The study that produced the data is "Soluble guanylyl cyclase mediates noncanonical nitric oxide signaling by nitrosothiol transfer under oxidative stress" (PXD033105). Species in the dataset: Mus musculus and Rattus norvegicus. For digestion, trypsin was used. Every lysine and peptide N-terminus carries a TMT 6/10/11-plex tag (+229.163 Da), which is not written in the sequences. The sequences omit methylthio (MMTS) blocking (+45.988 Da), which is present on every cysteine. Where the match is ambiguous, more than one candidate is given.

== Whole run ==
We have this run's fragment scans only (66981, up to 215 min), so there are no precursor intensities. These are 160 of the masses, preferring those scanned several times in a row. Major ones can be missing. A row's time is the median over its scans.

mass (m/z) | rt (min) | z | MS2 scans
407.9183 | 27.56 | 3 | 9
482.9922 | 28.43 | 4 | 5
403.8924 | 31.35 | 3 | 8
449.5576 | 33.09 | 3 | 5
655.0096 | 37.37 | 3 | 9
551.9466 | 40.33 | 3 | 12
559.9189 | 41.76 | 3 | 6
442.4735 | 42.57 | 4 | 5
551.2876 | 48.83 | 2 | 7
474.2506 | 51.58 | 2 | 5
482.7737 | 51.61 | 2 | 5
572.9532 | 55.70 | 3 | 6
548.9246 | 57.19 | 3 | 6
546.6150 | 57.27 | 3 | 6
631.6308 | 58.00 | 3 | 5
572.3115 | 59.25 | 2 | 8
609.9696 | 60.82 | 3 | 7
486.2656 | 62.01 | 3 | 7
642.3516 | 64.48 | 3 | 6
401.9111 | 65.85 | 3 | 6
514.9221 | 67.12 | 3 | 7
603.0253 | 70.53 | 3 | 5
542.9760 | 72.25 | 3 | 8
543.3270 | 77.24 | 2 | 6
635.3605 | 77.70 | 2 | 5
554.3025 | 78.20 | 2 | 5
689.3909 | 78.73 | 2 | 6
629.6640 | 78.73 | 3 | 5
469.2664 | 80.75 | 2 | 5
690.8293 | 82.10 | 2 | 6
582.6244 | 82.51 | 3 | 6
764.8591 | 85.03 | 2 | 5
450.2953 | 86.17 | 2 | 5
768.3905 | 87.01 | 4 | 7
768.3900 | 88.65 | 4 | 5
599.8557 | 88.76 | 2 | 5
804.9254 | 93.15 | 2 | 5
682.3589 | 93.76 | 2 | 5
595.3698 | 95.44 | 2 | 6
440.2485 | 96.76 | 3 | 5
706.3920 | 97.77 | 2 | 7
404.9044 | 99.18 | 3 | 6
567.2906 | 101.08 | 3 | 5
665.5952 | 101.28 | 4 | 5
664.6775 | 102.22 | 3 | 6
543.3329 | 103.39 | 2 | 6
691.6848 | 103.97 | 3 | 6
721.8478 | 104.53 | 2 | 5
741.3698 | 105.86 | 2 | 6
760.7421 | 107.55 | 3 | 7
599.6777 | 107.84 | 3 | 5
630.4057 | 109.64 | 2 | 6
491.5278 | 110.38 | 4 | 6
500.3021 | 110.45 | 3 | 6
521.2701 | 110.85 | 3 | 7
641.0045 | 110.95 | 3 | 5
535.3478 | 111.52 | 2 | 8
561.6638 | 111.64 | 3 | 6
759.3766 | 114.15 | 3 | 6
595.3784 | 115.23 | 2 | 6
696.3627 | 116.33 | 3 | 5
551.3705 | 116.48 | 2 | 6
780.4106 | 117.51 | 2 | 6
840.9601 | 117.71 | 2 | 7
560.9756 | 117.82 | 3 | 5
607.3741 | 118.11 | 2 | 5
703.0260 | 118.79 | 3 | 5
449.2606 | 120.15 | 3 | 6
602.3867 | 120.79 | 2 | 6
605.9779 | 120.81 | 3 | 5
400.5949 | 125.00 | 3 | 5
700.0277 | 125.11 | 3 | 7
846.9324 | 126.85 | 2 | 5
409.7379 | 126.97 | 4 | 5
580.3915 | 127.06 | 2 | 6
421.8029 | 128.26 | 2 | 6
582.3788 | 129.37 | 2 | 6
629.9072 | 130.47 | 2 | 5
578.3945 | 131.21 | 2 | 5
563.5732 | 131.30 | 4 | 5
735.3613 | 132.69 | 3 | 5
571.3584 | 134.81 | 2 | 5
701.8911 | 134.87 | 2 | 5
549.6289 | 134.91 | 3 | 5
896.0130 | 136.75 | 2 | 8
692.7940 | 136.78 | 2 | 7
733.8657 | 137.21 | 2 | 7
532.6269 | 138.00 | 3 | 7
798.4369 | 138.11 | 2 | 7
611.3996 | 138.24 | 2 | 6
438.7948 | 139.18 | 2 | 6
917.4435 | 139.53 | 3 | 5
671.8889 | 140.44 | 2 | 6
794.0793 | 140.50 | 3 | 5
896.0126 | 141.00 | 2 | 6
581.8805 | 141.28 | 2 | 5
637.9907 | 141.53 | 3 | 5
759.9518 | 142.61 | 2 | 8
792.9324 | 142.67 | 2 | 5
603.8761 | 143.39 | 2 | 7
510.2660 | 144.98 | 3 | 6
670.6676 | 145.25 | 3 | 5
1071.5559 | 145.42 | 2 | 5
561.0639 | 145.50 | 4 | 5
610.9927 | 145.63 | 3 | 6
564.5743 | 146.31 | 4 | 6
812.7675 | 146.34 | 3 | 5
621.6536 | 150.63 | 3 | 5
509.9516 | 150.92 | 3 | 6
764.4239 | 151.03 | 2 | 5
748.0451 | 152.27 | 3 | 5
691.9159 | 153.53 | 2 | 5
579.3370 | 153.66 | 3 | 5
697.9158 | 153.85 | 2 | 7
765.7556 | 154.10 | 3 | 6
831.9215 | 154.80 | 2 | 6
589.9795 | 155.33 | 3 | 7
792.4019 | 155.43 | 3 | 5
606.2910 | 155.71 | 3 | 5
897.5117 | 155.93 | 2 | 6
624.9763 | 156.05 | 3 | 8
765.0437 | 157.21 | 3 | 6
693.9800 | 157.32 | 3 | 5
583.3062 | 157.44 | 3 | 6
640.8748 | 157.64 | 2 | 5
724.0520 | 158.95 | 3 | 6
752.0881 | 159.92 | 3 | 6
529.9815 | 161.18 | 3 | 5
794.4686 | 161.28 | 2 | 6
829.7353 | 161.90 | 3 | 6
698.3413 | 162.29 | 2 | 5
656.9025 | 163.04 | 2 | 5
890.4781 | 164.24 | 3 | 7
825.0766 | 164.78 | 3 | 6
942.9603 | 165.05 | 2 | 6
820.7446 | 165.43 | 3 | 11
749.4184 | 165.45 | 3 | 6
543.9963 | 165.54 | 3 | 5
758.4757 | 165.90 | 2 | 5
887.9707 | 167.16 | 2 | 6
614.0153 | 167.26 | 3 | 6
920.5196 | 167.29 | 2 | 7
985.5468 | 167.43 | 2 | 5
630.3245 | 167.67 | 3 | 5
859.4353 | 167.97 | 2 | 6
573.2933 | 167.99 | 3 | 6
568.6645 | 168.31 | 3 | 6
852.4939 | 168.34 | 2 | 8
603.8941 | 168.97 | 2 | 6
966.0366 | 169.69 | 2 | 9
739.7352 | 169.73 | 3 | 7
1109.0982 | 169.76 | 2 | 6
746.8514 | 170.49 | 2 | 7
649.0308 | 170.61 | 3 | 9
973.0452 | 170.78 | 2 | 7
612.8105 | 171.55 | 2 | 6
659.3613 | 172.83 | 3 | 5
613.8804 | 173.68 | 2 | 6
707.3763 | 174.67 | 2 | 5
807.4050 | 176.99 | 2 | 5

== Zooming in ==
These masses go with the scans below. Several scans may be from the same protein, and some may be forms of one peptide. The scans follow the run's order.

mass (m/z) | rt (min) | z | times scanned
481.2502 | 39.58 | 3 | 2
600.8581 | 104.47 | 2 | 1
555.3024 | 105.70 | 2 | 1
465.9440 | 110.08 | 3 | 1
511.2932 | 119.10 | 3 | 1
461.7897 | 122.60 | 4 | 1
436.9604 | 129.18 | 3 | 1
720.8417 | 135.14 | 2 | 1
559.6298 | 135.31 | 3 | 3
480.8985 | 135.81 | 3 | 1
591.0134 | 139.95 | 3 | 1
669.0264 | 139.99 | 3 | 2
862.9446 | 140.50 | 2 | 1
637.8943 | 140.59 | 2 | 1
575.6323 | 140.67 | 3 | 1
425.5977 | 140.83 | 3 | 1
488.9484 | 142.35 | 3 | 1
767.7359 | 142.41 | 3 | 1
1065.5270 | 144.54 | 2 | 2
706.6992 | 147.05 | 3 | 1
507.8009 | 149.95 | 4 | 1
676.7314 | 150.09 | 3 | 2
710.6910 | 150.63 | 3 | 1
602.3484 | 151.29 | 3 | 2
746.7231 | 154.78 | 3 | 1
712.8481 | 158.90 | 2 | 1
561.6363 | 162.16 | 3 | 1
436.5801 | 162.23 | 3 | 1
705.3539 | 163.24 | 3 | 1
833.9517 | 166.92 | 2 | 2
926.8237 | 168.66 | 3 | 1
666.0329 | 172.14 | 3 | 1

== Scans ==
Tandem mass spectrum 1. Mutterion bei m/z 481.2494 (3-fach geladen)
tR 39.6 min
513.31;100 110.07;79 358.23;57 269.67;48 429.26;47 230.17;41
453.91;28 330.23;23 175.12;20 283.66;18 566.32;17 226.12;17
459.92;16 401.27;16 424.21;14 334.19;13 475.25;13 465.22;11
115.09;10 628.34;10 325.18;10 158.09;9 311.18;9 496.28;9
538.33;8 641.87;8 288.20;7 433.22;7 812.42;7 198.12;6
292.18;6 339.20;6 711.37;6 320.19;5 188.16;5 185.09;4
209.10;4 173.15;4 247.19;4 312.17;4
Best candidate: QAHTM(ox)DPQLR
Reliability: firm, 99%
Fragment ions:
| m/z | ion |
|---|---|
| 513.31 | y4 |
| 110.07 | Imm-H |
| 358.23 | b1 |
| 429.26 | b2 |
| 230.17 | tag ion |
| 330.23 | a1 |
| 175.12 | y1 |
| 283.66 | b3++ |
| 566.32 | b3 |
| 226.12 | internal-PQ |
| 459.92 | prec-CH4SO+++ |
| 401.27 | a2 |
| 334.19 | b4++ |
| 475.25 | prec-H2O+++ |
| 465.22 | b6++ |
| 628.34 | y5 |
| 325.18 | b4-H2O++ |
| 158.09 | y1-NH3 |
| 496.28 | y4-NH3 |
| 538.33 | a3 |
| 288.20 | y2 |
| 812.42 | y7-CH4SO |
| 198.12 | internal-PQ-CO |
| 339.20 | internal-PQL |
| 711.37 | y6-CH4SO |
| 209.10 | internal-AH |

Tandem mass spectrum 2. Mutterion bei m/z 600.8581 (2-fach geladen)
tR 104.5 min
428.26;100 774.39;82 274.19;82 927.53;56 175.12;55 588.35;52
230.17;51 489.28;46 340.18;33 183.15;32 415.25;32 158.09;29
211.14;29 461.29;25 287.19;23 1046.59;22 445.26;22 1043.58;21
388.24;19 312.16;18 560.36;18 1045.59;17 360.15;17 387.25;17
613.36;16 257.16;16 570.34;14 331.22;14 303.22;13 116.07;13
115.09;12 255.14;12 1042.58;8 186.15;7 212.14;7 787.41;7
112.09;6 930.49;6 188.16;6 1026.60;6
Best candidate: TGTVPLEVR
Reliability: firm, 99%
Fragment ions:
| m/z | ion |
|---|---|
| 274.19 | y2 |
| 927.53 | b7 |
| 175.12 | y1 |
| 588.35 | b4 |
| 230.17 | tag ion |
| 489.28 | b3 |
| 340.18 | internal-PLE |
| 183.15 | internal-PL-CO |
| 158.09 | y1-NH3 |
| 211.14 | internal-PL |
| 461.29 | a3 |
| 388.24 | b2 |
| 560.36 | a4 |
| 613.36 | y5 |
| 257.16 | y2-NH3 |
| 570.34 | b4-H2O |
| 331.22 | b1 |
| 303.22 | a1 |
| 112.09 | Imm-R-NH3 |
| 1026.60 | b8 |
Apparently also in the isolation window: GQPFDVGPR, charge 2, m/z 601.33; its peaks: b2 415.25, y4 428.26, b5 774.39, y7 787.41, b7 930.49

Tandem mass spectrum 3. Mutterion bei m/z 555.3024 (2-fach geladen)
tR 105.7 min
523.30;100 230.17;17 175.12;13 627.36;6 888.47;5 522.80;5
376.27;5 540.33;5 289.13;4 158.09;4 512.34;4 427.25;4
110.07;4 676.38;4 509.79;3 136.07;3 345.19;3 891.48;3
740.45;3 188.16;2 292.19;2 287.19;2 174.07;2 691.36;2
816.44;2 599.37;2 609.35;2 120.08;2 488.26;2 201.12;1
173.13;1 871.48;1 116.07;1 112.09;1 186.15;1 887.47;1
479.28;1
Best candidate: GM(ox)GLSLMR
Reliability: good, 90%
Fragment ions:
| m/z | ion |
|---|---|
| 523.30 | prec-CH4SO++ |
| 230.17 | tag ion |
| 175.12 | y1 |
| 627.36 | b5-CH4SO |
| 289.13 | y2-NH3 |
| 158.09 | y1-NH3 |
| 427.25 | b3-CH4SO |
| 676.38 | y6 |
| 740.45 | b6-CH4SO |
| 287.19 | b1 |
| 691.36 | b5 |
| 488.26 | y4-H2O |
| 112.09 | Imm-R-NH3 |

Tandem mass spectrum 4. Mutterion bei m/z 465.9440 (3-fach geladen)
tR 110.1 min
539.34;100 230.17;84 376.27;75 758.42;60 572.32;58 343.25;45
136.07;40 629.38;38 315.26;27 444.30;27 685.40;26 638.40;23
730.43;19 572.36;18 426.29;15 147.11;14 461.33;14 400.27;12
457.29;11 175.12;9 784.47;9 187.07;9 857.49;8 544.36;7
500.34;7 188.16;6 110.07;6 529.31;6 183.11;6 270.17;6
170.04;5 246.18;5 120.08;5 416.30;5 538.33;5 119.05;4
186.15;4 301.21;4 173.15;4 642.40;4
Best candidate: LTQGEVYK
Reliability: firm, 99%
Fragment ions:
| m/z | ion |
|---|---|
| 539.34 | y2 |
| 230.17 | tag ion |
| 376.27 | y1 |
| 758.42 | b5 |
| 343.25 | b1 |
| 136.07 | Imm-Y |
| 629.38 | b4 |
| 315.26 | a1 |
| 444.30 | b2 |
| 638.40 | y3 |
| 730.43 | a5 |
| 572.36 | b3 |
| 426.29 | b2-H2O |
| 187.07 | internal-GE |
| 857.49 | b6 |
| 544.36 | a3 |
| 270.17 | y2++ |
| 416.30 | a2 |

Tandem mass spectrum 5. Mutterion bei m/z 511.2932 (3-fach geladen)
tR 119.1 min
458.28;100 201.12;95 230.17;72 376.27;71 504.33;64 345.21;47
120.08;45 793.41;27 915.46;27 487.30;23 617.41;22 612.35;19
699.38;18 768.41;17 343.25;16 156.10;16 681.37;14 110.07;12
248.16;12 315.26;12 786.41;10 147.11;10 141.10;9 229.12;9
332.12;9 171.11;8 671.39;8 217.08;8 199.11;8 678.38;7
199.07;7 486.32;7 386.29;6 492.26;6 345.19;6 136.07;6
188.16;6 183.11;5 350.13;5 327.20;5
Best candidate: LDPGSSELQK
Reliability: firm, 99%
Fragment ions:
| m/z | ion |
|---|---|
| 458.28 | b2 |
| 230.17 | tag ion |
| 376.27 | y1 |
| 504.33 | y2 |
| 915.46 | b7 |
| 487.30 | y2-NH3 |
| 617.41 | y3 |
| 612.35 | b4 |
| 699.38 | b5 |
| 768.41 | b6-H2O |
| 343.25 | b1 |
| 681.37 | b5-H2O |
| 315.26 | a1 |
| 786.41 | b6 |
| 671.39 | a5 |
| 217.08 | internal-SE |
| 199.07 | internal-SE-H2O |
| 486.32 | y2-H2O |

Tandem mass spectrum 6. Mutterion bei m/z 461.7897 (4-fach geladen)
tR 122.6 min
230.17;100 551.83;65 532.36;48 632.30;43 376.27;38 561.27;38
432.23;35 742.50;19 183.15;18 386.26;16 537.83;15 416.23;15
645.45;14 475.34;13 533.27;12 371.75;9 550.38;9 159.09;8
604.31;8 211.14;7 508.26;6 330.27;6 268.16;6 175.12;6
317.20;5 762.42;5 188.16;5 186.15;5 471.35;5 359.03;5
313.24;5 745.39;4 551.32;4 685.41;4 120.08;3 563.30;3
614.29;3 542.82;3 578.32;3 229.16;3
Best candidate: SDEALKPLGVK
Reliability: firm, 99%
Fragment ions:
| m/z | ion |
|---|---|
| 230.17 | tag ion |
| 551.83 | b6++ |
| 532.36 | y3 |
| 632.30 | b4 |
| 376.27 | y1 |
| 561.27 | b3 |
| 432.23 | b2 |
| 742.50 | y5 |
| 183.15 | internal-PL-CO |
| 645.45 | y4 |
| 475.34 | y2 |
| 533.27 | a3 |
| 371.75 | y5++ |
| 550.38 | y6++ |
| 604.31 | a4 |
| 211.14 | internal-PL |
| 268.16 | internal-PLG |
| 317.20 | b1 |
| 471.35 | internal-LK |
| 745.39 | b5 |
| 685.41 | b9++ |
| 614.29 | b4-H2O |
| 542.82 | b6-H2O++ |

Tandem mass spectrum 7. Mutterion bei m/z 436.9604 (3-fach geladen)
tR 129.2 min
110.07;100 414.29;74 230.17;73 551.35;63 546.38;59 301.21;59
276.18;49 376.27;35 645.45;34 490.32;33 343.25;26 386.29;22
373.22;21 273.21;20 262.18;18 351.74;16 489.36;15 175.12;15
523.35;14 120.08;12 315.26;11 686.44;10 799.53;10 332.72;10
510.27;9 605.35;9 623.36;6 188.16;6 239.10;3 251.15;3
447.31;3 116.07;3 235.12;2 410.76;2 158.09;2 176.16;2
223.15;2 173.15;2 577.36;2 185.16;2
Best candidate: ALHLVGLK
Reliability: firm, 99%
Fragment ions:
| m/z | ion |
|---|---|
| 110.07 | Imm-H |
| 414.29 | b2 |
| 230.17 | tag ion |
| 551.35 | b3 |
| 546.38 | y3 |
| 301.21 | b1 |
| 276.18 | b3++ |
| 376.27 | y1 |
| 645.45 | y4 |
| 386.29 | a2 |
| 273.21 | a1 |
| 489.36 | y2 |
| 523.35 | a3 |
| 332.72 | b4++ |
| 251.15 | internal-LH |
| 410.76 | b6++ |
| 223.15 | internal-LH-CO |

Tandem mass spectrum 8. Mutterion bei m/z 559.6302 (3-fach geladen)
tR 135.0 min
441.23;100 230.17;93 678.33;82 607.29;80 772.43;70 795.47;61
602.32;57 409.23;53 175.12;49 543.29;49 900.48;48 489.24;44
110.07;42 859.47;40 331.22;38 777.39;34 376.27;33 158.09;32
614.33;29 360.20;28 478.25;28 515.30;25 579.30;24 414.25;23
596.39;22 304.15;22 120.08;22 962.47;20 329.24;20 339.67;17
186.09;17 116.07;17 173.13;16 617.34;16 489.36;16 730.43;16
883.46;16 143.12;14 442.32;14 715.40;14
Best candidate: TM(ox)EAVQGLLEQGR
Reliability: firm, 99%
Fragment ions:
| m/z | ion |
|---|---|
| 230.17 | tag ion |
| 678.33 | b4 |
| 607.29 | b3 |
| 772.43 | y7 |
| 602.32 | y5 |
| 175.12 | y1 |
| 543.29 | b3-CH4SO |
| 900.48 | y8 |
| 489.24 | y4 |
| 331.22 | b1 |
| 777.39 | b5 |
| 158.09 | y1-NH3 |
| 614.33 | b4-CH4SO |
| 360.20 | y3 |
| 478.25 | b2 |
| 579.30 | a3 |
| 414.25 | b2-CH4SO |
| 962.47 | b7 |
| 186.09 | internal-QG |
| 883.46 | y8-NH3 |
| 715.40 | y6 |

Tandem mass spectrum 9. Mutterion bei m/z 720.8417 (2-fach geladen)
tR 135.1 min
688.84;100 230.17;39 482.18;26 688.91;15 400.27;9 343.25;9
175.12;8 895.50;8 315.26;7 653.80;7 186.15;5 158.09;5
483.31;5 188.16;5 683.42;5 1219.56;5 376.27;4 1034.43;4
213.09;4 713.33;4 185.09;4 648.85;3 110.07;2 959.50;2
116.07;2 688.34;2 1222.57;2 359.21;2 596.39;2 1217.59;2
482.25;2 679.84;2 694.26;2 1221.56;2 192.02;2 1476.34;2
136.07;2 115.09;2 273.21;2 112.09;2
Best candidate: LGM(ox)LSPDGTCR
Reliability: firm, 99%
Fragment ions:
| m/z | ion |
|---|---|
| 688.84 | prec-CH4SO++ |
| 230.17 | tag ion |
| 482.18 | y4 |
| 400.27 | b2 |
| 343.25 | b1 |
| 175.12 | y1 |
| 895.50 | b7-CH4SO |
| 315.26 | a1 |
| 158.09 | y1-NH3 |
| 483.31 | b3-CH4SO |
| 683.42 | b5-CH4SO |
| 1034.43 | y10-CH4SO |
| 959.50 | b7 |
| 596.39 | b4-CH4SO |
| 694.26 | y6 |
| 112.09 | Imm-R-NH3 |

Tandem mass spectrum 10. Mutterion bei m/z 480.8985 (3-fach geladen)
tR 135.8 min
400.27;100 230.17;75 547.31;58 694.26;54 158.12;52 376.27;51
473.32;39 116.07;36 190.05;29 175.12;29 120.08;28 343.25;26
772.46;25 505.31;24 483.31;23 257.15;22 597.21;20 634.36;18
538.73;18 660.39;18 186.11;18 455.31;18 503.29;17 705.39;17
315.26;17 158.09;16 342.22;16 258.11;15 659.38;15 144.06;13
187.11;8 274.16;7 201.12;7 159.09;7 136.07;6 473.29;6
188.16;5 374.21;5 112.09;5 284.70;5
The same neutral mass as scan 9, in a different charge state. Recurring here: that scan's b1, b2, y1 and y6.
Best candidate: LGM(ox)LSPDGTCR
Reliability: firm, 99%
Fragment ions:
| m/z | ion |
|---|---|
| 400.27 | b2 |
| 230.17 | tag ion |
| 547.31 | b3 |
| 694.26 | y6 |
| 175.12 | y1 |
| 343.25 | b1 |
| 483.31 | b3-CH4SO |
| 597.21 | y5 |
| 660.39 | b4 |
| 315.26 | a1 |
| 158.09 | y1-NH3 |
| 112.09 | Imm-R-NH3 |

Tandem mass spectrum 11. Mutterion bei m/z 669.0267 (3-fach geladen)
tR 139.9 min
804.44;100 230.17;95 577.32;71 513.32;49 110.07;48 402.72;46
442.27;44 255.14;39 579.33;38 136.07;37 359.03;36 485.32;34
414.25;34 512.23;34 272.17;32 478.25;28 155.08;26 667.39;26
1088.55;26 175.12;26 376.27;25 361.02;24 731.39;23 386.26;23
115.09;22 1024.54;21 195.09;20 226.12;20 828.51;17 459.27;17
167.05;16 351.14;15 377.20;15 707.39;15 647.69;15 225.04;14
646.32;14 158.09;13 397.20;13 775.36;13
Best candidate: M(ox)TVPGLEDLPQHGLPR
Reliability: firm, 99%
Fragment ions:
| m/z | ion |
|---|---|
| 804.44 | y7 |
| 230.17 | tag ion |
| 577.32 | b3 |
| 513.32 | b3-CH4SO |
| 110.07 | Imm-H |
| 402.72 | y7++ |
| 442.27 | y4 |
| 255.14 | y2-NH3 |
| 579.33 | y5 |
| 414.25 | b2-CH4SO |
| 512.23 | internal-PGLED |
| 272.17 | y2 |
| 478.25 | b2 |
| 155.08 | internal-PG |
| 667.39 | b5-CH4SO |
| 1088.55 | b8 |
| 175.12 | y1 |
| 731.39 | b5 |
| 1024.54 | b8-CH4SO |
| 195.09 | internal-HG |
| 226.12 | internal-PQ |
| 459.27 | y8++ |
| 377.20 | b1 |
| 707.39 | y6 |
| 647.69 | prec-CH4SO+++ |
| 158.09 | y1-NH3 |
| 397.20 | internal-PGLE |

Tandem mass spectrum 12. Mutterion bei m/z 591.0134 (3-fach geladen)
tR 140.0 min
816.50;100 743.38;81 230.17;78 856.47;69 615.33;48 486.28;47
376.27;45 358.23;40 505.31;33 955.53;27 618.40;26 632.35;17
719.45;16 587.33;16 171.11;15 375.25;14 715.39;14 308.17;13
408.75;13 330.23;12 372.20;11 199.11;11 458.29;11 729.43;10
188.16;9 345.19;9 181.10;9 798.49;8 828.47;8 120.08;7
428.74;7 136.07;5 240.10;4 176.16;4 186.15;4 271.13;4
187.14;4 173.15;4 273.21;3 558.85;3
Best candidate: QQEQLVPTLEK
Reliability: firm, 99%
Fragment ions:
| m/z | ion |
|---|---|
| 816.50 | y5 |
| 743.38 | b4 |
| 230.17 | tag ion |
| 856.47 | b5 |
| 615.33 | b3 |
| 486.28 | b2 |
| 376.27 | y1 |
| 358.23 | b1 |
| 505.31 | y2 |
| 955.53 | b6 |
| 618.40 | y3 |
| 719.45 | y4 |
| 587.33 | a3 |
| 171.11 | internal-PT-CO |
| 715.39 | a4 |
| 408.75 | y5++ |
| 330.23 | a1 |
| 199.11 | internal-PT |
| 458.29 | y6++ |
| 181.10 | internal-PT-H2O |
| 798.49 | y5-H2O |
| 828.47 | a5 |

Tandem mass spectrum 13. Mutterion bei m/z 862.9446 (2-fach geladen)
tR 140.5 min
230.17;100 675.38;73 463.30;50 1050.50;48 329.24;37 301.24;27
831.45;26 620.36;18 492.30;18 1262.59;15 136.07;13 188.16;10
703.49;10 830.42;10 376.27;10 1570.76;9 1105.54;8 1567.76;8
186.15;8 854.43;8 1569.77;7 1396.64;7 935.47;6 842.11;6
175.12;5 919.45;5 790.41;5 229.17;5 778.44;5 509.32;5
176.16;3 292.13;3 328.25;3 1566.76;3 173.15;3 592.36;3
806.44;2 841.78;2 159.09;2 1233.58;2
Best candidate: VYQWEDPDSK
Reliability: firm, 99%
Fragment ions:
| m/z | ion |
|---|---|
| 230.17 | tag ion |
| 675.38 | y4 |
| 463.30 | y2 |
| 1050.50 | b6 |
| 329.24 | b1 |
| 301.24 | a1 |
| 620.36 | b3 |
| 492.30 | b2 |
| 1262.59 | b8 |
| 136.07 | Imm-Y |
| 376.27 | y1 |
| 1105.54 | y7 |
| 854.43 | prec-NH3++ |
| 1396.64 | y9 |
| 935.47 | b5 |
| 919.45 | y6 |
| 790.41 | y5 |
| 778.44 | a4 |
| 292.13 | internal-YQ |
| 592.36 | a3 |
| 806.44 | b4 |
| 159.09 | Imm-W |
| 1233.58 | y8 |

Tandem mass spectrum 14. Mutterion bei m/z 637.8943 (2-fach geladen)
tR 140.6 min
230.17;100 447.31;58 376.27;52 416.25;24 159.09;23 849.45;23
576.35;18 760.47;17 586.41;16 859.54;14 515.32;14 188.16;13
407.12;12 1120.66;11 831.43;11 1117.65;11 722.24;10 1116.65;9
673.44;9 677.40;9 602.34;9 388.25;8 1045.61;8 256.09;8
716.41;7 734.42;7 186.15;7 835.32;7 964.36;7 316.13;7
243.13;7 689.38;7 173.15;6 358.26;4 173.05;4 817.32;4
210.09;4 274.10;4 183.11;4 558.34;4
Best candidate: WVSSPLK
Reliability: firm, 99%
Fragment ions:
| m/z | ion |
|---|---|
| 230.17 | tag ion |
| 376.27 | y1 |
| 416.25 | b1 |
| 159.09 | Imm-W |
| 760.47 | y5 |
| 586.41 | y3 |
| 859.54 | y6 |
| 515.32 | b2 |
| 673.44 | y4 |
| 602.34 | b3 |
| 388.25 | a1 |
| 689.38 | b4 |
| 358.26 | y1-H2O |

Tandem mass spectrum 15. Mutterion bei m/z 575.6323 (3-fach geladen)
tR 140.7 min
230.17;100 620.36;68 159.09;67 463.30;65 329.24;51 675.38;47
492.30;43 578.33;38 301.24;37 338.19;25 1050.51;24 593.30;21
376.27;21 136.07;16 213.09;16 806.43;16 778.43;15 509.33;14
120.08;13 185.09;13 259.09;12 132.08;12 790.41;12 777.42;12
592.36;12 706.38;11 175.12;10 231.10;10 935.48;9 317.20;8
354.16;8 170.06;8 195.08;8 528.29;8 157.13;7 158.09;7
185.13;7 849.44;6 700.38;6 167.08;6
Same neutral mass as scan 13, at another charge and at about the same time. Shared peaks include that scan's b3, b4, b5, b6, y1, y2, y4 and y5.
Best candidate: VYQWEDPDSK
Reliability: firm, 99%
Fragment ions:
| m/z | ion |
|---|---|
| 230.17 | tag ion |
| 620.36 | b3 |
| 159.09 | Imm-W |
| 463.30 | y2 |
| 329.24 | b1 |
| 675.38 | y4 |
| 492.30 | b2 |
| 578.33 | y3 |
| 301.24 | a1 |
| 338.19 | y4++ |
| 1050.51 | b6 |
| 376.27 | y1 |
| 136.07 | Imm-Y |
| 213.09 | internal-DP |
| 806.43 | b4 |
| 185.09 | internal-DP-CO |
| 790.41 | y5 |
| 592.36 | a3 |
| 935.48 | b5 |

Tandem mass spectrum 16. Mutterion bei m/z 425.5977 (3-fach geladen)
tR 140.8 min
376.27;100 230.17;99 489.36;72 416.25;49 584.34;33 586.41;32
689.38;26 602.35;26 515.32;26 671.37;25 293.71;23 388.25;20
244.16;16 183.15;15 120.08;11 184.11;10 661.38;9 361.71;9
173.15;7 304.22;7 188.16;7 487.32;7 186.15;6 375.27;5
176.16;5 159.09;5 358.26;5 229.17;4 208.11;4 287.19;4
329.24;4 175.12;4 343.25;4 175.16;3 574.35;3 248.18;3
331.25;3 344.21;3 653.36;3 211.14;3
Same neutral mass as scan 14, at another charge and at about the same time. The peaks in common include scan 14's b1, b2, b3, b4, y1 and y3.
Best candidate: WVSSPLK
Reliability: firm, 99%
Fragment ions:
| m/z | ion |
|---|---|
| 376.27 | y1 |
| 230.17 | tag ion |
| 489.36 | y2 |
| 416.25 | b1 |
| 584.34 | b3-H2O |
| 586.41 | y3 |
| 689.38 | b4 |
| 602.35 | b3 |
| 515.32 | b2 |
| 671.37 | b4-H2O |
| 293.71 | y3++ |
| 388.25 | a1 |
| 183.15 | internal-PL-CO |
| 661.38 | a4 |
| 487.32 | a2 |
| 159.09 | Imm-W |
| 358.26 | y1-H2O |
| 574.35 | a3 |
| 211.14 | internal-PL |

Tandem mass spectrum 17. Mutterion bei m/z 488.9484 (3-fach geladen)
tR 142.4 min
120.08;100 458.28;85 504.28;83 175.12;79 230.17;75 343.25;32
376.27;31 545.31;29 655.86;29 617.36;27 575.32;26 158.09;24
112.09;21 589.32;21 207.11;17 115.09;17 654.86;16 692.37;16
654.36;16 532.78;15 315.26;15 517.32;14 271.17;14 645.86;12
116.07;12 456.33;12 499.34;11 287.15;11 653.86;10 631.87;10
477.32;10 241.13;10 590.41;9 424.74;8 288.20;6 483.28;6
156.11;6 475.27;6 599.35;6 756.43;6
Best candidate: LDSFRESILR
Reliability: firm, 99%
Fragment ions:
| m/z | ion |
|---|---|
| 120.08 | Imm-F |
| 458.28 | b2 |
| 504.28 | y8++ |
| 175.12 | y1 |
| 230.17 | tag ion |
| 343.25 | b1 |
| 545.31 | b3 |
| 617.36 | y5 |
| 158.09 | y1-NH3 |
| 112.09 | Imm-R-NH3 |
| 589.32 | b8++ |
| 692.37 | b4 |
| 532.78 | b7++ |
| 315.26 | a1 |
| 517.32 | a3 |
| 271.17 | y2-NH3 |
| 645.86 | b9++ |
| 424.74 | b5++ |
| 288.20 | y2 |
| 483.28 | prec-NH3+++ |
| 599.35 | y5-H2O |
| 756.43 | y6-NH3 |

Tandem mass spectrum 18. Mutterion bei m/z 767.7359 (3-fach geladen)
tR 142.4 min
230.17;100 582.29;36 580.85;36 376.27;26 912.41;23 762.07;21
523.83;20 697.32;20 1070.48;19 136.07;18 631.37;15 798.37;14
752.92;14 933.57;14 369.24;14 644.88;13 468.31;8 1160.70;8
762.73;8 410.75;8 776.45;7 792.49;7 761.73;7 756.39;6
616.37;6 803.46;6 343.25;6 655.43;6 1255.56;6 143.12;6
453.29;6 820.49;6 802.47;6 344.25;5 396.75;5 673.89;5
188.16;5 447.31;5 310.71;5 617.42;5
Best candidate: RVYATILNAGTNTDGCK
Reliability: firm, 99%
Fragment ions:
| m/z | ion |
|---|---|
| 230.17 | tag ion |
| 582.29 | y3 |
| 580.85 | b8++ |
| 376.27 | y1 |
| 912.41 | y6 |
| 762.07 | prec-NH3+++ |
| 523.83 | b7++ |
| 697.32 | y4 |
| 1070.48 | y8 |
| 136.07 | Imm-Y |
| 631.37 | b3-NH3 |
| 798.37 | y5 |
| 933.57 | b6 |
| 644.88 | b10++ |
| 468.31 | b2-NH3 |
| 1160.70 | b8 |
| 410.75 | b5++ |
| 792.49 | a5 |
| 761.73 | prec-H2O+++ |
| 616.37 | b9++ |
| 803.46 | b5-NH3 |
| 1255.56 | y10 |
| 820.49 | b5 |
| 802.47 | b5-H2O |

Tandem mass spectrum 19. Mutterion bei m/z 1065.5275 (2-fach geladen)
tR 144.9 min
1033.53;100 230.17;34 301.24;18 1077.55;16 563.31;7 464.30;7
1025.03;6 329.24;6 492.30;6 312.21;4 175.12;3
Best candidate: VYM(ox)LEGDTQVADVTTSR
Reliability: good, 90%
Fragment ions:
| m/z | ion |
|---|---|
| 1033.53 | prec-CH4SO++ |
| 230.17 | tag ion |
| 301.24 | a1 |
| 1077.55 | y10 |
| 563.31 | y5 |
| 464.30 | a2 |
| 329.24 | b1 |
| 492.30 | b2 |
| 175.12 | y1 |

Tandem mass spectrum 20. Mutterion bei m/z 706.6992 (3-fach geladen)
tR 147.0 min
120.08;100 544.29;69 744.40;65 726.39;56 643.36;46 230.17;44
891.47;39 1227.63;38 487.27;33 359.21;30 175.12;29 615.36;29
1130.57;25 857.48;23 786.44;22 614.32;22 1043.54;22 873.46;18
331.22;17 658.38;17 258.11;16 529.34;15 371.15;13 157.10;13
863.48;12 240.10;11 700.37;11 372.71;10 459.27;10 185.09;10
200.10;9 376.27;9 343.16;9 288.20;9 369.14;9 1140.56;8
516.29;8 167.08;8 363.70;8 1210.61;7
Best candidate: EQGVTFPSGEAQEQLIR
Reliability: firm, 99%
Fragment ions:
| m/z | ion |
|---|---|
| 120.08 | Imm-F |
| 544.29 | b3 |
| 744.40 | b5 |
| 726.39 | b5-H2O |
| 643.36 | b4 |
| 230.17 | tag ion |
| 891.47 | b6 |
| 1227.63 | y11 |
| 487.27 | b2 |
| 359.21 | b1 |
| 175.12 | y1 |
| 615.36 | a4 |
| 1130.57 | y10 |
| 857.48 | y7 |
| 786.44 | y6 |
| 614.32 | y11++ |
| 1043.54 | y9 |
| 873.46 | b6-H2O |
| 331.22 | a1 |
| 658.38 | y5 |
| 258.11 | internal-QE |
| 529.34 | y4 |
| 371.15 | internal-PSGE |
| 157.10 | internal-GV |
| 863.48 | a6 |
| 240.10 | internal-QE-H2O |
| 459.27 | a2 |
| 185.09 | internal-PS |
| 200.10 | internal-AQ |
| 288.20 | y2 |
| 516.29 | a3 |
| 167.08 | internal-PS-H2O |

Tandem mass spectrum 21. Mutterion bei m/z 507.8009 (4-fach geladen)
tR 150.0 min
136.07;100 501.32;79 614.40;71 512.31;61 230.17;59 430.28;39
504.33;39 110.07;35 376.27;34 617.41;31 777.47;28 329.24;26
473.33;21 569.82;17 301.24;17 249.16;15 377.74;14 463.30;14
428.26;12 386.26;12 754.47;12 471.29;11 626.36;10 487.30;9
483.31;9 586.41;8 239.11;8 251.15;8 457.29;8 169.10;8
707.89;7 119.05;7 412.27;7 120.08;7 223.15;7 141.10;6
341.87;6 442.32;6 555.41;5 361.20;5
Best candidate: VTAIYIDPATHLQK
Reliability: firm, 99%
Fragment ions:
| m/z | ion |
|---|---|
| 136.07 | Imm-Y |
| 501.32 | b3 |
| 614.40 | b4 |
| 512.31 | y7++ |
| 230.17 | tag ion |
| 430.28 | b2 |
| 504.33 | y2 |
| 110.07 | Imm-H |
| 376.27 | y1 |
| 617.41 | y3 |
| 777.47 | b5 |
| 329.24 | b1 |
| 473.33 | a3 |
| 569.82 | y8++ |
| 301.24 | a1 |
| 377.74 | y4++ |
| 428.26 | y5++ |
| 754.47 | y4 |
| 626.36 | y9++ |
| 487.30 | y2-NH3 |
| 483.31 | b3-H2O |
| 586.41 | a4 |
| 239.11 | internal-TH |
| 251.15 | internal-HL |
| 169.10 | internal-PA |
| 707.89 | y10++ |
| 412.27 | b2-H2O |
| 223.15 | internal-HL-CO |
| 141.10 | internal-PA-CO |
| 341.87 | y7+++ |

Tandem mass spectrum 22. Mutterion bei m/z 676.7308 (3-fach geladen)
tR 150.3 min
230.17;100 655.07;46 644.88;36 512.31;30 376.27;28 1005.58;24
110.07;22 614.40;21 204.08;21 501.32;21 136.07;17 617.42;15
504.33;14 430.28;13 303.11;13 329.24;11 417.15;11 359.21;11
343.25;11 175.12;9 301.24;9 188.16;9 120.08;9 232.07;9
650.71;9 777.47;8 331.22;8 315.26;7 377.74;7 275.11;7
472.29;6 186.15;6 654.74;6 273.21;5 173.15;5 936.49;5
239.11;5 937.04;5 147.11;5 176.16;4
Same neutral mass as scan 21, in a different charge state and at about the same time. The peaks in common include that scan's b3, b4, b5, y1, y2, y3, y4++ and y7++.
Best candidate: VTAIYIDPATHLQK
Reliability: firm, 99%
Fragment ions:
| m/z | ion |
|---|---|
| 230.17 | tag ion |
| 512.31 | y7++ |
| 376.27 | y1 |
| 1005.58 | b7 |
| 110.07 | Imm-H |
| 614.40 | b4 |
| 501.32 | b3 |
| 136.07 | Imm-Y |
| 617.42 | y3 |
| 504.33 | y2 |
| 430.28 | b2 |
| 329.24 | b1 |
| 301.24 | a1 |
| 777.47 | b5 |
| 377.74 | y4++ |

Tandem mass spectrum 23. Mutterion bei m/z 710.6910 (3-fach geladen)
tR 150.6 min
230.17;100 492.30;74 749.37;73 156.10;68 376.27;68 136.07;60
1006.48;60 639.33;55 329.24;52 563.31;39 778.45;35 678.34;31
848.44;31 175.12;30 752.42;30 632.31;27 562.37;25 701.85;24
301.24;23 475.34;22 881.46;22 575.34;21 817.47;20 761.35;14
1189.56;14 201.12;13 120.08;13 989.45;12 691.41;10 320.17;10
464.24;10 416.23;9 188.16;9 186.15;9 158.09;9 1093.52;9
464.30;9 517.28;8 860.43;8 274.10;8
Same neutral mass as scan 19, in a different charge state, but 6 min later. Shared peaks include scan 19's b1, b2, y1 and y5.
Best candidate: VYM(ox)LEGDTQVADVTTSR
Reliability: firm, 99%
Fragment ions:
| m/z | ion |
|---|---|
| 230.17 | tag ion |
| 492.30 | b2 |
| 749.37 | y7 |
| 136.07 | Imm-Y |
| 639.33 | b3 |
| 329.24 | b1 |
| 563.31 | y5 |
| 678.34 | y6 |
| 848.44 | y8 |
| 175.12 | y1 |
| 752.42 | b4 |
| 301.24 | a1 |
| 881.46 | b5 |
| 575.34 | b3-CH4SO |
| 817.47 | b5-CH4SO |
| 201.12 | internal-VT |
| 464.24 | y4 |
| 158.09 | y1-NH3 |
| 464.30 | a2 |
| 274.10 | internal-GDT |

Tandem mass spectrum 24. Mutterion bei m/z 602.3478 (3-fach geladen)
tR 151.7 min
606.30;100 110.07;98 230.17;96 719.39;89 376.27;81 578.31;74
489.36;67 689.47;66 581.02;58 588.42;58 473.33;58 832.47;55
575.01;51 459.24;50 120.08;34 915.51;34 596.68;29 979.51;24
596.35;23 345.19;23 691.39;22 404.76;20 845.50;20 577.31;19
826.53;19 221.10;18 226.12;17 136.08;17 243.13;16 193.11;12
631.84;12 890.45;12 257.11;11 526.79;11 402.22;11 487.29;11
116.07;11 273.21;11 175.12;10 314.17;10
Best candidate: DGGFLLM(ox)HTVLK
Reliability: firm, 99%
Fragment ions:
| m/z | ion |
|---|---|
| 606.30 | b4 |
| 110.07 | Imm-H |
| 230.17 | tag ion |
| 719.39 | b5 |
| 376.27 | y1 |
| 578.31 | a4 |
| 489.36 | y2 |
| 689.47 | y4 |
| 581.02 | prec-CH4SO+++ |
| 588.42 | y3 |
| 832.47 | b6 |
| 459.24 | b3 |
| 120.08 | Imm-F |
| 915.51 | b7-CH4SO |
| 596.68 | prec-NH3+++ |
| 979.51 | b7 |
| 596.35 | prec-H2O+++ |
| 345.19 | b1 |
| 691.39 | a5 |
| 404.76 | y5-H2O++ |
| 826.53 | y5 |
| 402.22 | b2 |
| 487.29 | y6++ |

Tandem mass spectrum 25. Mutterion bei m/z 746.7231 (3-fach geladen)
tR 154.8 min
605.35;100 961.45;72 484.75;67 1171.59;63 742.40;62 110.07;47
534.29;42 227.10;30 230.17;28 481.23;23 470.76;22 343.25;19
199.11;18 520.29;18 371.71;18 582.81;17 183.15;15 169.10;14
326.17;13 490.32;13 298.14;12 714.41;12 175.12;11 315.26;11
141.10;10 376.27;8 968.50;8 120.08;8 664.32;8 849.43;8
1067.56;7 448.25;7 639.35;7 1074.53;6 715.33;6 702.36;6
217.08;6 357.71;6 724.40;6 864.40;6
Best candidate: LFDHPEVPIPAESESVSR
Reliability: firm, 99%
Fragment ions:
| m/z | ion |
|---|---|
| 605.35 | b3 |
| 961.45 | y9 |
| 484.75 | b6++ |
| 1171.59 | y11 |
| 742.40 | b4 |
| 110.07 | Imm-H |
| 534.29 | b7++ |
| 227.10 | internal-PE |
| 230.17 | tag ion |
| 481.23 | y9++ |
| 343.25 | b1 |
| 199.11 | internal-PE-CO |
| 371.71 | b4++ |
| 582.81 | b8++ |
| 169.10 | internal-PA |
| 326.17 | internal-PEV |
| 490.32 | b2 |
| 298.14 | internal-PAE |
| 714.41 | a4 |
| 175.12 | y1 |
| 315.26 | a1 |
| 141.10 | internal-PA-CO |
| 968.50 | b6 |
| 120.08 | Imm-F |
| 664.32 | y6 |
| 1067.56 | b7 |
| 448.25 | y4 |
| 639.35 | b9++ |
| 1074.53 | y10 |
| 217.08 | internal-ES |
| 724.40 | b4-H2O |
| 864.40 | y8 |

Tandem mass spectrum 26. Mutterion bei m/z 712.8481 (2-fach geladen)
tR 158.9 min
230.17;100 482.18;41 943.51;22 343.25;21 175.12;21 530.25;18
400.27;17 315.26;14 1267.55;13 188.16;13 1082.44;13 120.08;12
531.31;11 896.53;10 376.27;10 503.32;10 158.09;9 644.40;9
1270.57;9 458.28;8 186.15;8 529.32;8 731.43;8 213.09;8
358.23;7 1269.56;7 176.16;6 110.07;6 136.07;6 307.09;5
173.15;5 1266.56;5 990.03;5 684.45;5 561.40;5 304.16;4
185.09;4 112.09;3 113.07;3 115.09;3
Compared with scan 9, the neutral mass is about 15.99 Da lighter. Shared peaks include scan 9's b1, b2, y1 and y4. Moved by the same mass: scan 9's b7 to 943.51.
Best candidate: LGMLSPDGTCR
Reliability: firm, 99%
Fragment ions:
| m/z | ion |
|---|---|
| 230.17 | tag ion |
| 482.18 | y4 |
| 943.51 | b7 |
| 343.25 | b1 |
| 175.12 | y1 |
| 400.27 | b2 |
| 315.26 | a1 |
| 1082.44 | y10 |
| 531.31 | b3 |
| 503.32 | a3 |
| 158.09 | y1-NH3 |
| 644.40 | b4 |
| 731.43 | b5 |
| 213.09 | internal-PD |
| 307.09 | y2-NH3 |
| 185.09 | internal-SP |
| 112.09 | Imm-R-NH3 |

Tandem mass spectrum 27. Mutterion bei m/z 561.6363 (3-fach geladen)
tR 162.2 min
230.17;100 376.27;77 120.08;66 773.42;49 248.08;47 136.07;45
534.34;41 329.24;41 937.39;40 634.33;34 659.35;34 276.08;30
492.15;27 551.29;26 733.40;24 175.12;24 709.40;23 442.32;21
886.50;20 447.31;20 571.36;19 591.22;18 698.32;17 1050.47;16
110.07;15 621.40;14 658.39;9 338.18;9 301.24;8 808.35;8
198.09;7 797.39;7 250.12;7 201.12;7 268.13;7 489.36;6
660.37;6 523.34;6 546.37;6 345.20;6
Best candidate: VLESDLVM(ox)NVYR
Reliability: firm, 99%
Fragment ions:
| m/z | ion |
|---|---|
| 230.17 | tag ion |
| 773.42 | b5 |
| 136.07 | Imm-Y |
| 329.24 | b1 |
| 634.33 | y5-CH4SO |
| 551.29 | y4 |
| 733.40 | y6-CH4SO |
| 175.12 | y1 |
| 442.32 | b2 |
| 886.50 | b6 |
| 571.36 | b3 |
| 698.32 | y5 |
| 658.39 | b4 |
| 338.18 | y2 |
| 301.24 | a1 |
| 797.39 | y6 |

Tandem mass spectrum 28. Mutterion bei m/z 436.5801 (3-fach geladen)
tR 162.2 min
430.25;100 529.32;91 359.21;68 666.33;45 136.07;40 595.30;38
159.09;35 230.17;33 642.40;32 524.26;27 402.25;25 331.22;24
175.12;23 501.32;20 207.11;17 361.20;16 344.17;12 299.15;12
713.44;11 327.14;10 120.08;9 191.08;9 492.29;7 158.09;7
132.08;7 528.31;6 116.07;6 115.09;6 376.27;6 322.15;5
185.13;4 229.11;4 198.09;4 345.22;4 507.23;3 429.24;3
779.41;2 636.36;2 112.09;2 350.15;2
Best candidate: EAVLAAYWR
Reliability: firm, 99%
Fragment ions:
| m/z | ion |
|---|---|
| 430.25 | b2 |
| 529.32 | b3 |
| 359.21 | b1 |
| 666.33 | y5 |
| 136.07 | Imm-Y |
| 595.30 | y4 |
| 159.09 | Imm-W |
| 230.17 | tag ion |
| 642.40 | b4 |
| 524.26 | y3 |
| 402.25 | a2 |
| 331.22 | a1 |
| 175.12 | y1 |
| 501.32 | a3 |
| 361.20 | y2 |
| 344.17 | y2-NH3 |
| 713.44 | b5 |
| 158.09 | y1-NH3 |
| 322.15 | internal-YW-CO |
| 185.13 | internal-LA |
| 507.23 | y3-NH3 |
| 779.41 | y6 |
| 112.09 | Imm-R-NH3 |
| 350.15 | internal-YW |

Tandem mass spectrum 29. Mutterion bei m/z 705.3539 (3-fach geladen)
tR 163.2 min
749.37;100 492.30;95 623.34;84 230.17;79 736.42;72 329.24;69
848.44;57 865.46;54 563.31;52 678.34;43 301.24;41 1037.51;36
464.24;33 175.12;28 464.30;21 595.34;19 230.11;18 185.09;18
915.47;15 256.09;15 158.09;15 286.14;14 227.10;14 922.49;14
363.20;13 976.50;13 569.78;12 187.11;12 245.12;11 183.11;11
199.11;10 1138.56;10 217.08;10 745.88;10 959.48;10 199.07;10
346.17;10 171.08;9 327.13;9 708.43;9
Against scan 19, this peptide measures about 16.00 Da lighter. The peaks in common include scan 19's b1, b2, y1 and y5.
Best candidate: VYMLEGDTQVADVTTSR
Reliability: firm, 99%
Fragment ions:
| m/z | ion |
|---|---|
| 749.37 | y7 |
| 492.30 | b2 |
| 623.34 | b3 |
| 230.17 | tag ion |
| 736.42 | b4 |
| 329.24 | b1 |
| 848.44 | y8 |
| 865.46 | b5 |
| 563.31 | y5 |
| 678.34 | y6 |
| 301.24 | a1 |
| 1037.51 | b7 |
| 464.24 | y4 |
| 175.12 | y1 |
| 464.30 | a2 |
| 595.34 | a3 |
| 230.11 | internal-TQ |
| 158.09 | y1-NH3 |
| 286.14 | internal-VAD |
| 922.49 | b6 |
| 363.20 | y3 |
| 976.50 | y9 |
| 245.12 | y2-NH3 |
| 1138.56 | b8 |
| 217.08 | internal-DT |
| 959.48 | y9-NH3 |
| 199.07 | internal-DT-H2O |
| 346.17 | y3-NH3 |
| 708.43 | a4 |

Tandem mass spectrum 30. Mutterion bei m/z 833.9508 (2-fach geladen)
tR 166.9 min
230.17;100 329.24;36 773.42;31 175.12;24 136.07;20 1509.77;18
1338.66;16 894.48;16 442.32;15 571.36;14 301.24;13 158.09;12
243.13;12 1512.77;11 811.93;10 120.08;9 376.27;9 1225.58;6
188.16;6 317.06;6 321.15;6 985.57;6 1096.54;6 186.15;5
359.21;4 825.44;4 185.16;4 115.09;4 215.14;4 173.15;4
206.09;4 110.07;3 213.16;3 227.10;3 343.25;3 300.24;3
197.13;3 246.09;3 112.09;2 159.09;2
Relative to scan 27, this peptide measures about 16.00 Da lighter. Recurring here: scan 27's b1, b2, b3, b5 and y1.
Best candidate: VLESDLVMNVYR
Reliability: firm, 99%
Fragment ions:
| m/z | ion |
|---|---|
| 230.17 | tag ion |
| 329.24 | b1 |
| 773.42 | b5 |
| 175.12 | y1 |
| 136.07 | Imm-Y |
| 1338.66 | y11 |
| 894.48 | y7 |
| 442.32 | b2 |
| 571.36 | b3 |
| 301.24 | a1 |
| 158.09 | y1-NH3 |
| 243.13 | internal-LE |
| 1225.58 | y10 |
| 321.15 | y2-NH3 |
| 985.57 | b7 |
| 1096.54 | y9 |
| 825.44 | prec-NH3++ |
| 185.16 | internal-LV-CO |
| 215.14 | internal-LE-CO |
| 213.16 | internal-LV |
| 246.09 | internal-MN |
| 112.09 | Imm-R-NH3 |

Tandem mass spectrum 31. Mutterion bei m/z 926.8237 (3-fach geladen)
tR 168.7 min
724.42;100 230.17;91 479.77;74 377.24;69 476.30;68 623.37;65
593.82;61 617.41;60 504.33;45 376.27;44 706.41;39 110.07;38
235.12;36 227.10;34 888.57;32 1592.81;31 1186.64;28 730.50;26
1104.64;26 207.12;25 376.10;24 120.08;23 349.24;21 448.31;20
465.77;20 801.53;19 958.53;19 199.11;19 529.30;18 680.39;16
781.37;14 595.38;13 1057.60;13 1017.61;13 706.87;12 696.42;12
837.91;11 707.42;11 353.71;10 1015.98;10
Best candidate: FVFTPHVEPECLSESAILQK
Reliability: firm, 99%
Fragment ions:
| m/z | ion |
|---|---|
| 724.42 | b4 |
| 230.17 | tag ion |
| 479.77 | b6++ |
| 377.24 | b1 |
| 476.30 | b2 |
| 623.37 | b3 |
| 593.82 | b8++ |
| 617.41 | y3 |
| 504.33 | y2 |
| 376.27 | y1 |
| 706.41 | b4-H2O |
| 110.07 | Imm-H |
| 235.12 | internal-PH |
| 227.10 | internal-EP |
| 888.57 | y6 |
| 1592.81 | y12 |
| 1186.64 | b8 |
| 730.50 | y4 |
| 1104.64 | y8 |
| 207.12 | internal-PH-CO |
| 376.10 | internal-PEC |
| 120.08 | Imm-F |
| 349.24 | a1 |
| 448.31 | a2 |
| 801.53 | y5 |
| 958.53 | b6 |
| 199.11 | internal-TP |
| 529.30 | b7++ |
| 781.37 | b11++ |
| 595.38 | a3 |
| 1057.60 | b7 |
| 1017.61 | y7 |
| 706.87 | b10++ |
| 696.42 | a4 |
| 837.91 | b12++ |
| 1015.98 | b16-H2O++ |

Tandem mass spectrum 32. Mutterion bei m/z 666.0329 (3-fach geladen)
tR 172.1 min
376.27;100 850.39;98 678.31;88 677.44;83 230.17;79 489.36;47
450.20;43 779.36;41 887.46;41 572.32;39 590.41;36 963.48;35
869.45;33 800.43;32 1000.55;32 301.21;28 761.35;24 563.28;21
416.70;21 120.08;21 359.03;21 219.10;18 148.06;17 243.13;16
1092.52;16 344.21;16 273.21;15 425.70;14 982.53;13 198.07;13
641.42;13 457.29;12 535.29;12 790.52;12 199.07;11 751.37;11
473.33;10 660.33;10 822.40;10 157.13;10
Best candidate: ACIDTALENLSTLK
Reliability: firm, 99%
Fragment ions:
| m/z | ion |
|---|---|
| 376.27 | y1 |
| 850.39 | b6 |
| 678.31 | b4 |
| 677.44 | y4 |
| 230.17 | tag ion |
| 489.36 | y2 |
| 450.20 | b2 |
| 779.36 | b5 |
| 590.41 | y3 |
| 963.48 | b7 |
| 301.21 | b1 |
| 761.35 | b5-H2O |
| 563.28 | b3 |
| 243.13 | internal-LE |
| 1092.52 | b8 |
| 273.21 | a1 |
| 535.29 | a3 |
| 790.52 | y5 |
| 751.37 | a5 |
| 822.40 | a6 |

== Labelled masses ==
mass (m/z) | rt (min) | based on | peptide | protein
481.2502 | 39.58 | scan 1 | QAHTM(ox)DPQLR | Fasn
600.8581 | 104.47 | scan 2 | TGTVPLEVR | Fasn
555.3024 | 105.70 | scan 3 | GM(ox)GLSLMR | Fasn
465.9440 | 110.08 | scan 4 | LTQGEVYK | Fasn
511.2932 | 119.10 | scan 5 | LDPGSSELQK | Fasn
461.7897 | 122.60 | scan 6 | SDEALKPLGVK | Fasn
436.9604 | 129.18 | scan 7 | ALHLVGLK | Fasn
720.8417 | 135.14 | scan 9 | LGM(ox)LSPDGTCR | Fasn
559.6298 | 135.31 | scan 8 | TM(ox)EAVQGLLEQGR | Fasn
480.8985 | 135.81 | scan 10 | LGM(ox)LSPDGTCR | Fasn
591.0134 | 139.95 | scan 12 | QQEQLVPTLEK | Fasn
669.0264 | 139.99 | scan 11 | M(ox)TVPGLEDLPQHGLPR | Fasn
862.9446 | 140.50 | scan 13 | VYQWEDPDSK | Fasn
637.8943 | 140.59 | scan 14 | WVSSPLK | Fasn (or a close relative)
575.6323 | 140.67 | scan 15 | VYQWEDPDSK | Fasn
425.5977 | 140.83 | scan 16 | WVSSPLK | Fasn (or a close relative)
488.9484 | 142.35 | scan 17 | LDSFRESILR | Fasn
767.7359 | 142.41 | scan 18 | RVYATILNAGTNTDGCK | Fasn
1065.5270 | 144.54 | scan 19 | VYM(ox)LEGDTQVADVTTSR | Fasn
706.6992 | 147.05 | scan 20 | EQGVTFPSGEAQEQLIR | Fasn
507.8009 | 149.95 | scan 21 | VTAIYIDPATHLQK | Fasn
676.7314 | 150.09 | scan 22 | VTAIYIDPATHLQK | Fasn
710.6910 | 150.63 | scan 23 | VYM(ox)LEGDTQVADVTTSR | Fasn
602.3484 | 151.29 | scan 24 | DGGFLLM(ox)HTVLK | Fasn
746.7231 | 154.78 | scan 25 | LFDHPEVPIPAESESVSR | Fasn
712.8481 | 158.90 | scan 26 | LGMLSPDGTCR | Fasn
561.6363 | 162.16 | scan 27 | VLESDLVM(ox)NVYR | Fasn
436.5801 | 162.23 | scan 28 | EAVLAAYWR | Fasn
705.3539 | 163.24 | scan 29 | VYMLEGDTQVADVTTSR | Fasn
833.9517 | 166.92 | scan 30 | VLESDLVMNVYR | Fasn
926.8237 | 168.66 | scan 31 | FVFTPHVEPECLSESAILQK | Fasn
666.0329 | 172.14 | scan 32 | ACIDTALENLSTLK | Fasn

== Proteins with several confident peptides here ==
- Scans 1, 2, 3, 4, 5, 6, 7, 8, 9, 10, 11, 12, 13, 14, 15, 16, 17, 18, 19, 20, 21, 22, 23, 24, 25, 26, 27, 28, 29, 30, 31 and 32: 24 peptides of Fatty acid synthase (Fasn, P12785, Rattus norvegicus). These scans cover residues 71-80, 203-213, 241-274, 430-442, 505-533, 598-606, 928-936, 958-993, 1053-1083, 1107-1137, 1160-1175, 1221-1234, 1333-1344, 1379-1386, 1479-1500 and 1539-1545 of its 2505 residues. 1 of the peptides could also come from a close relative.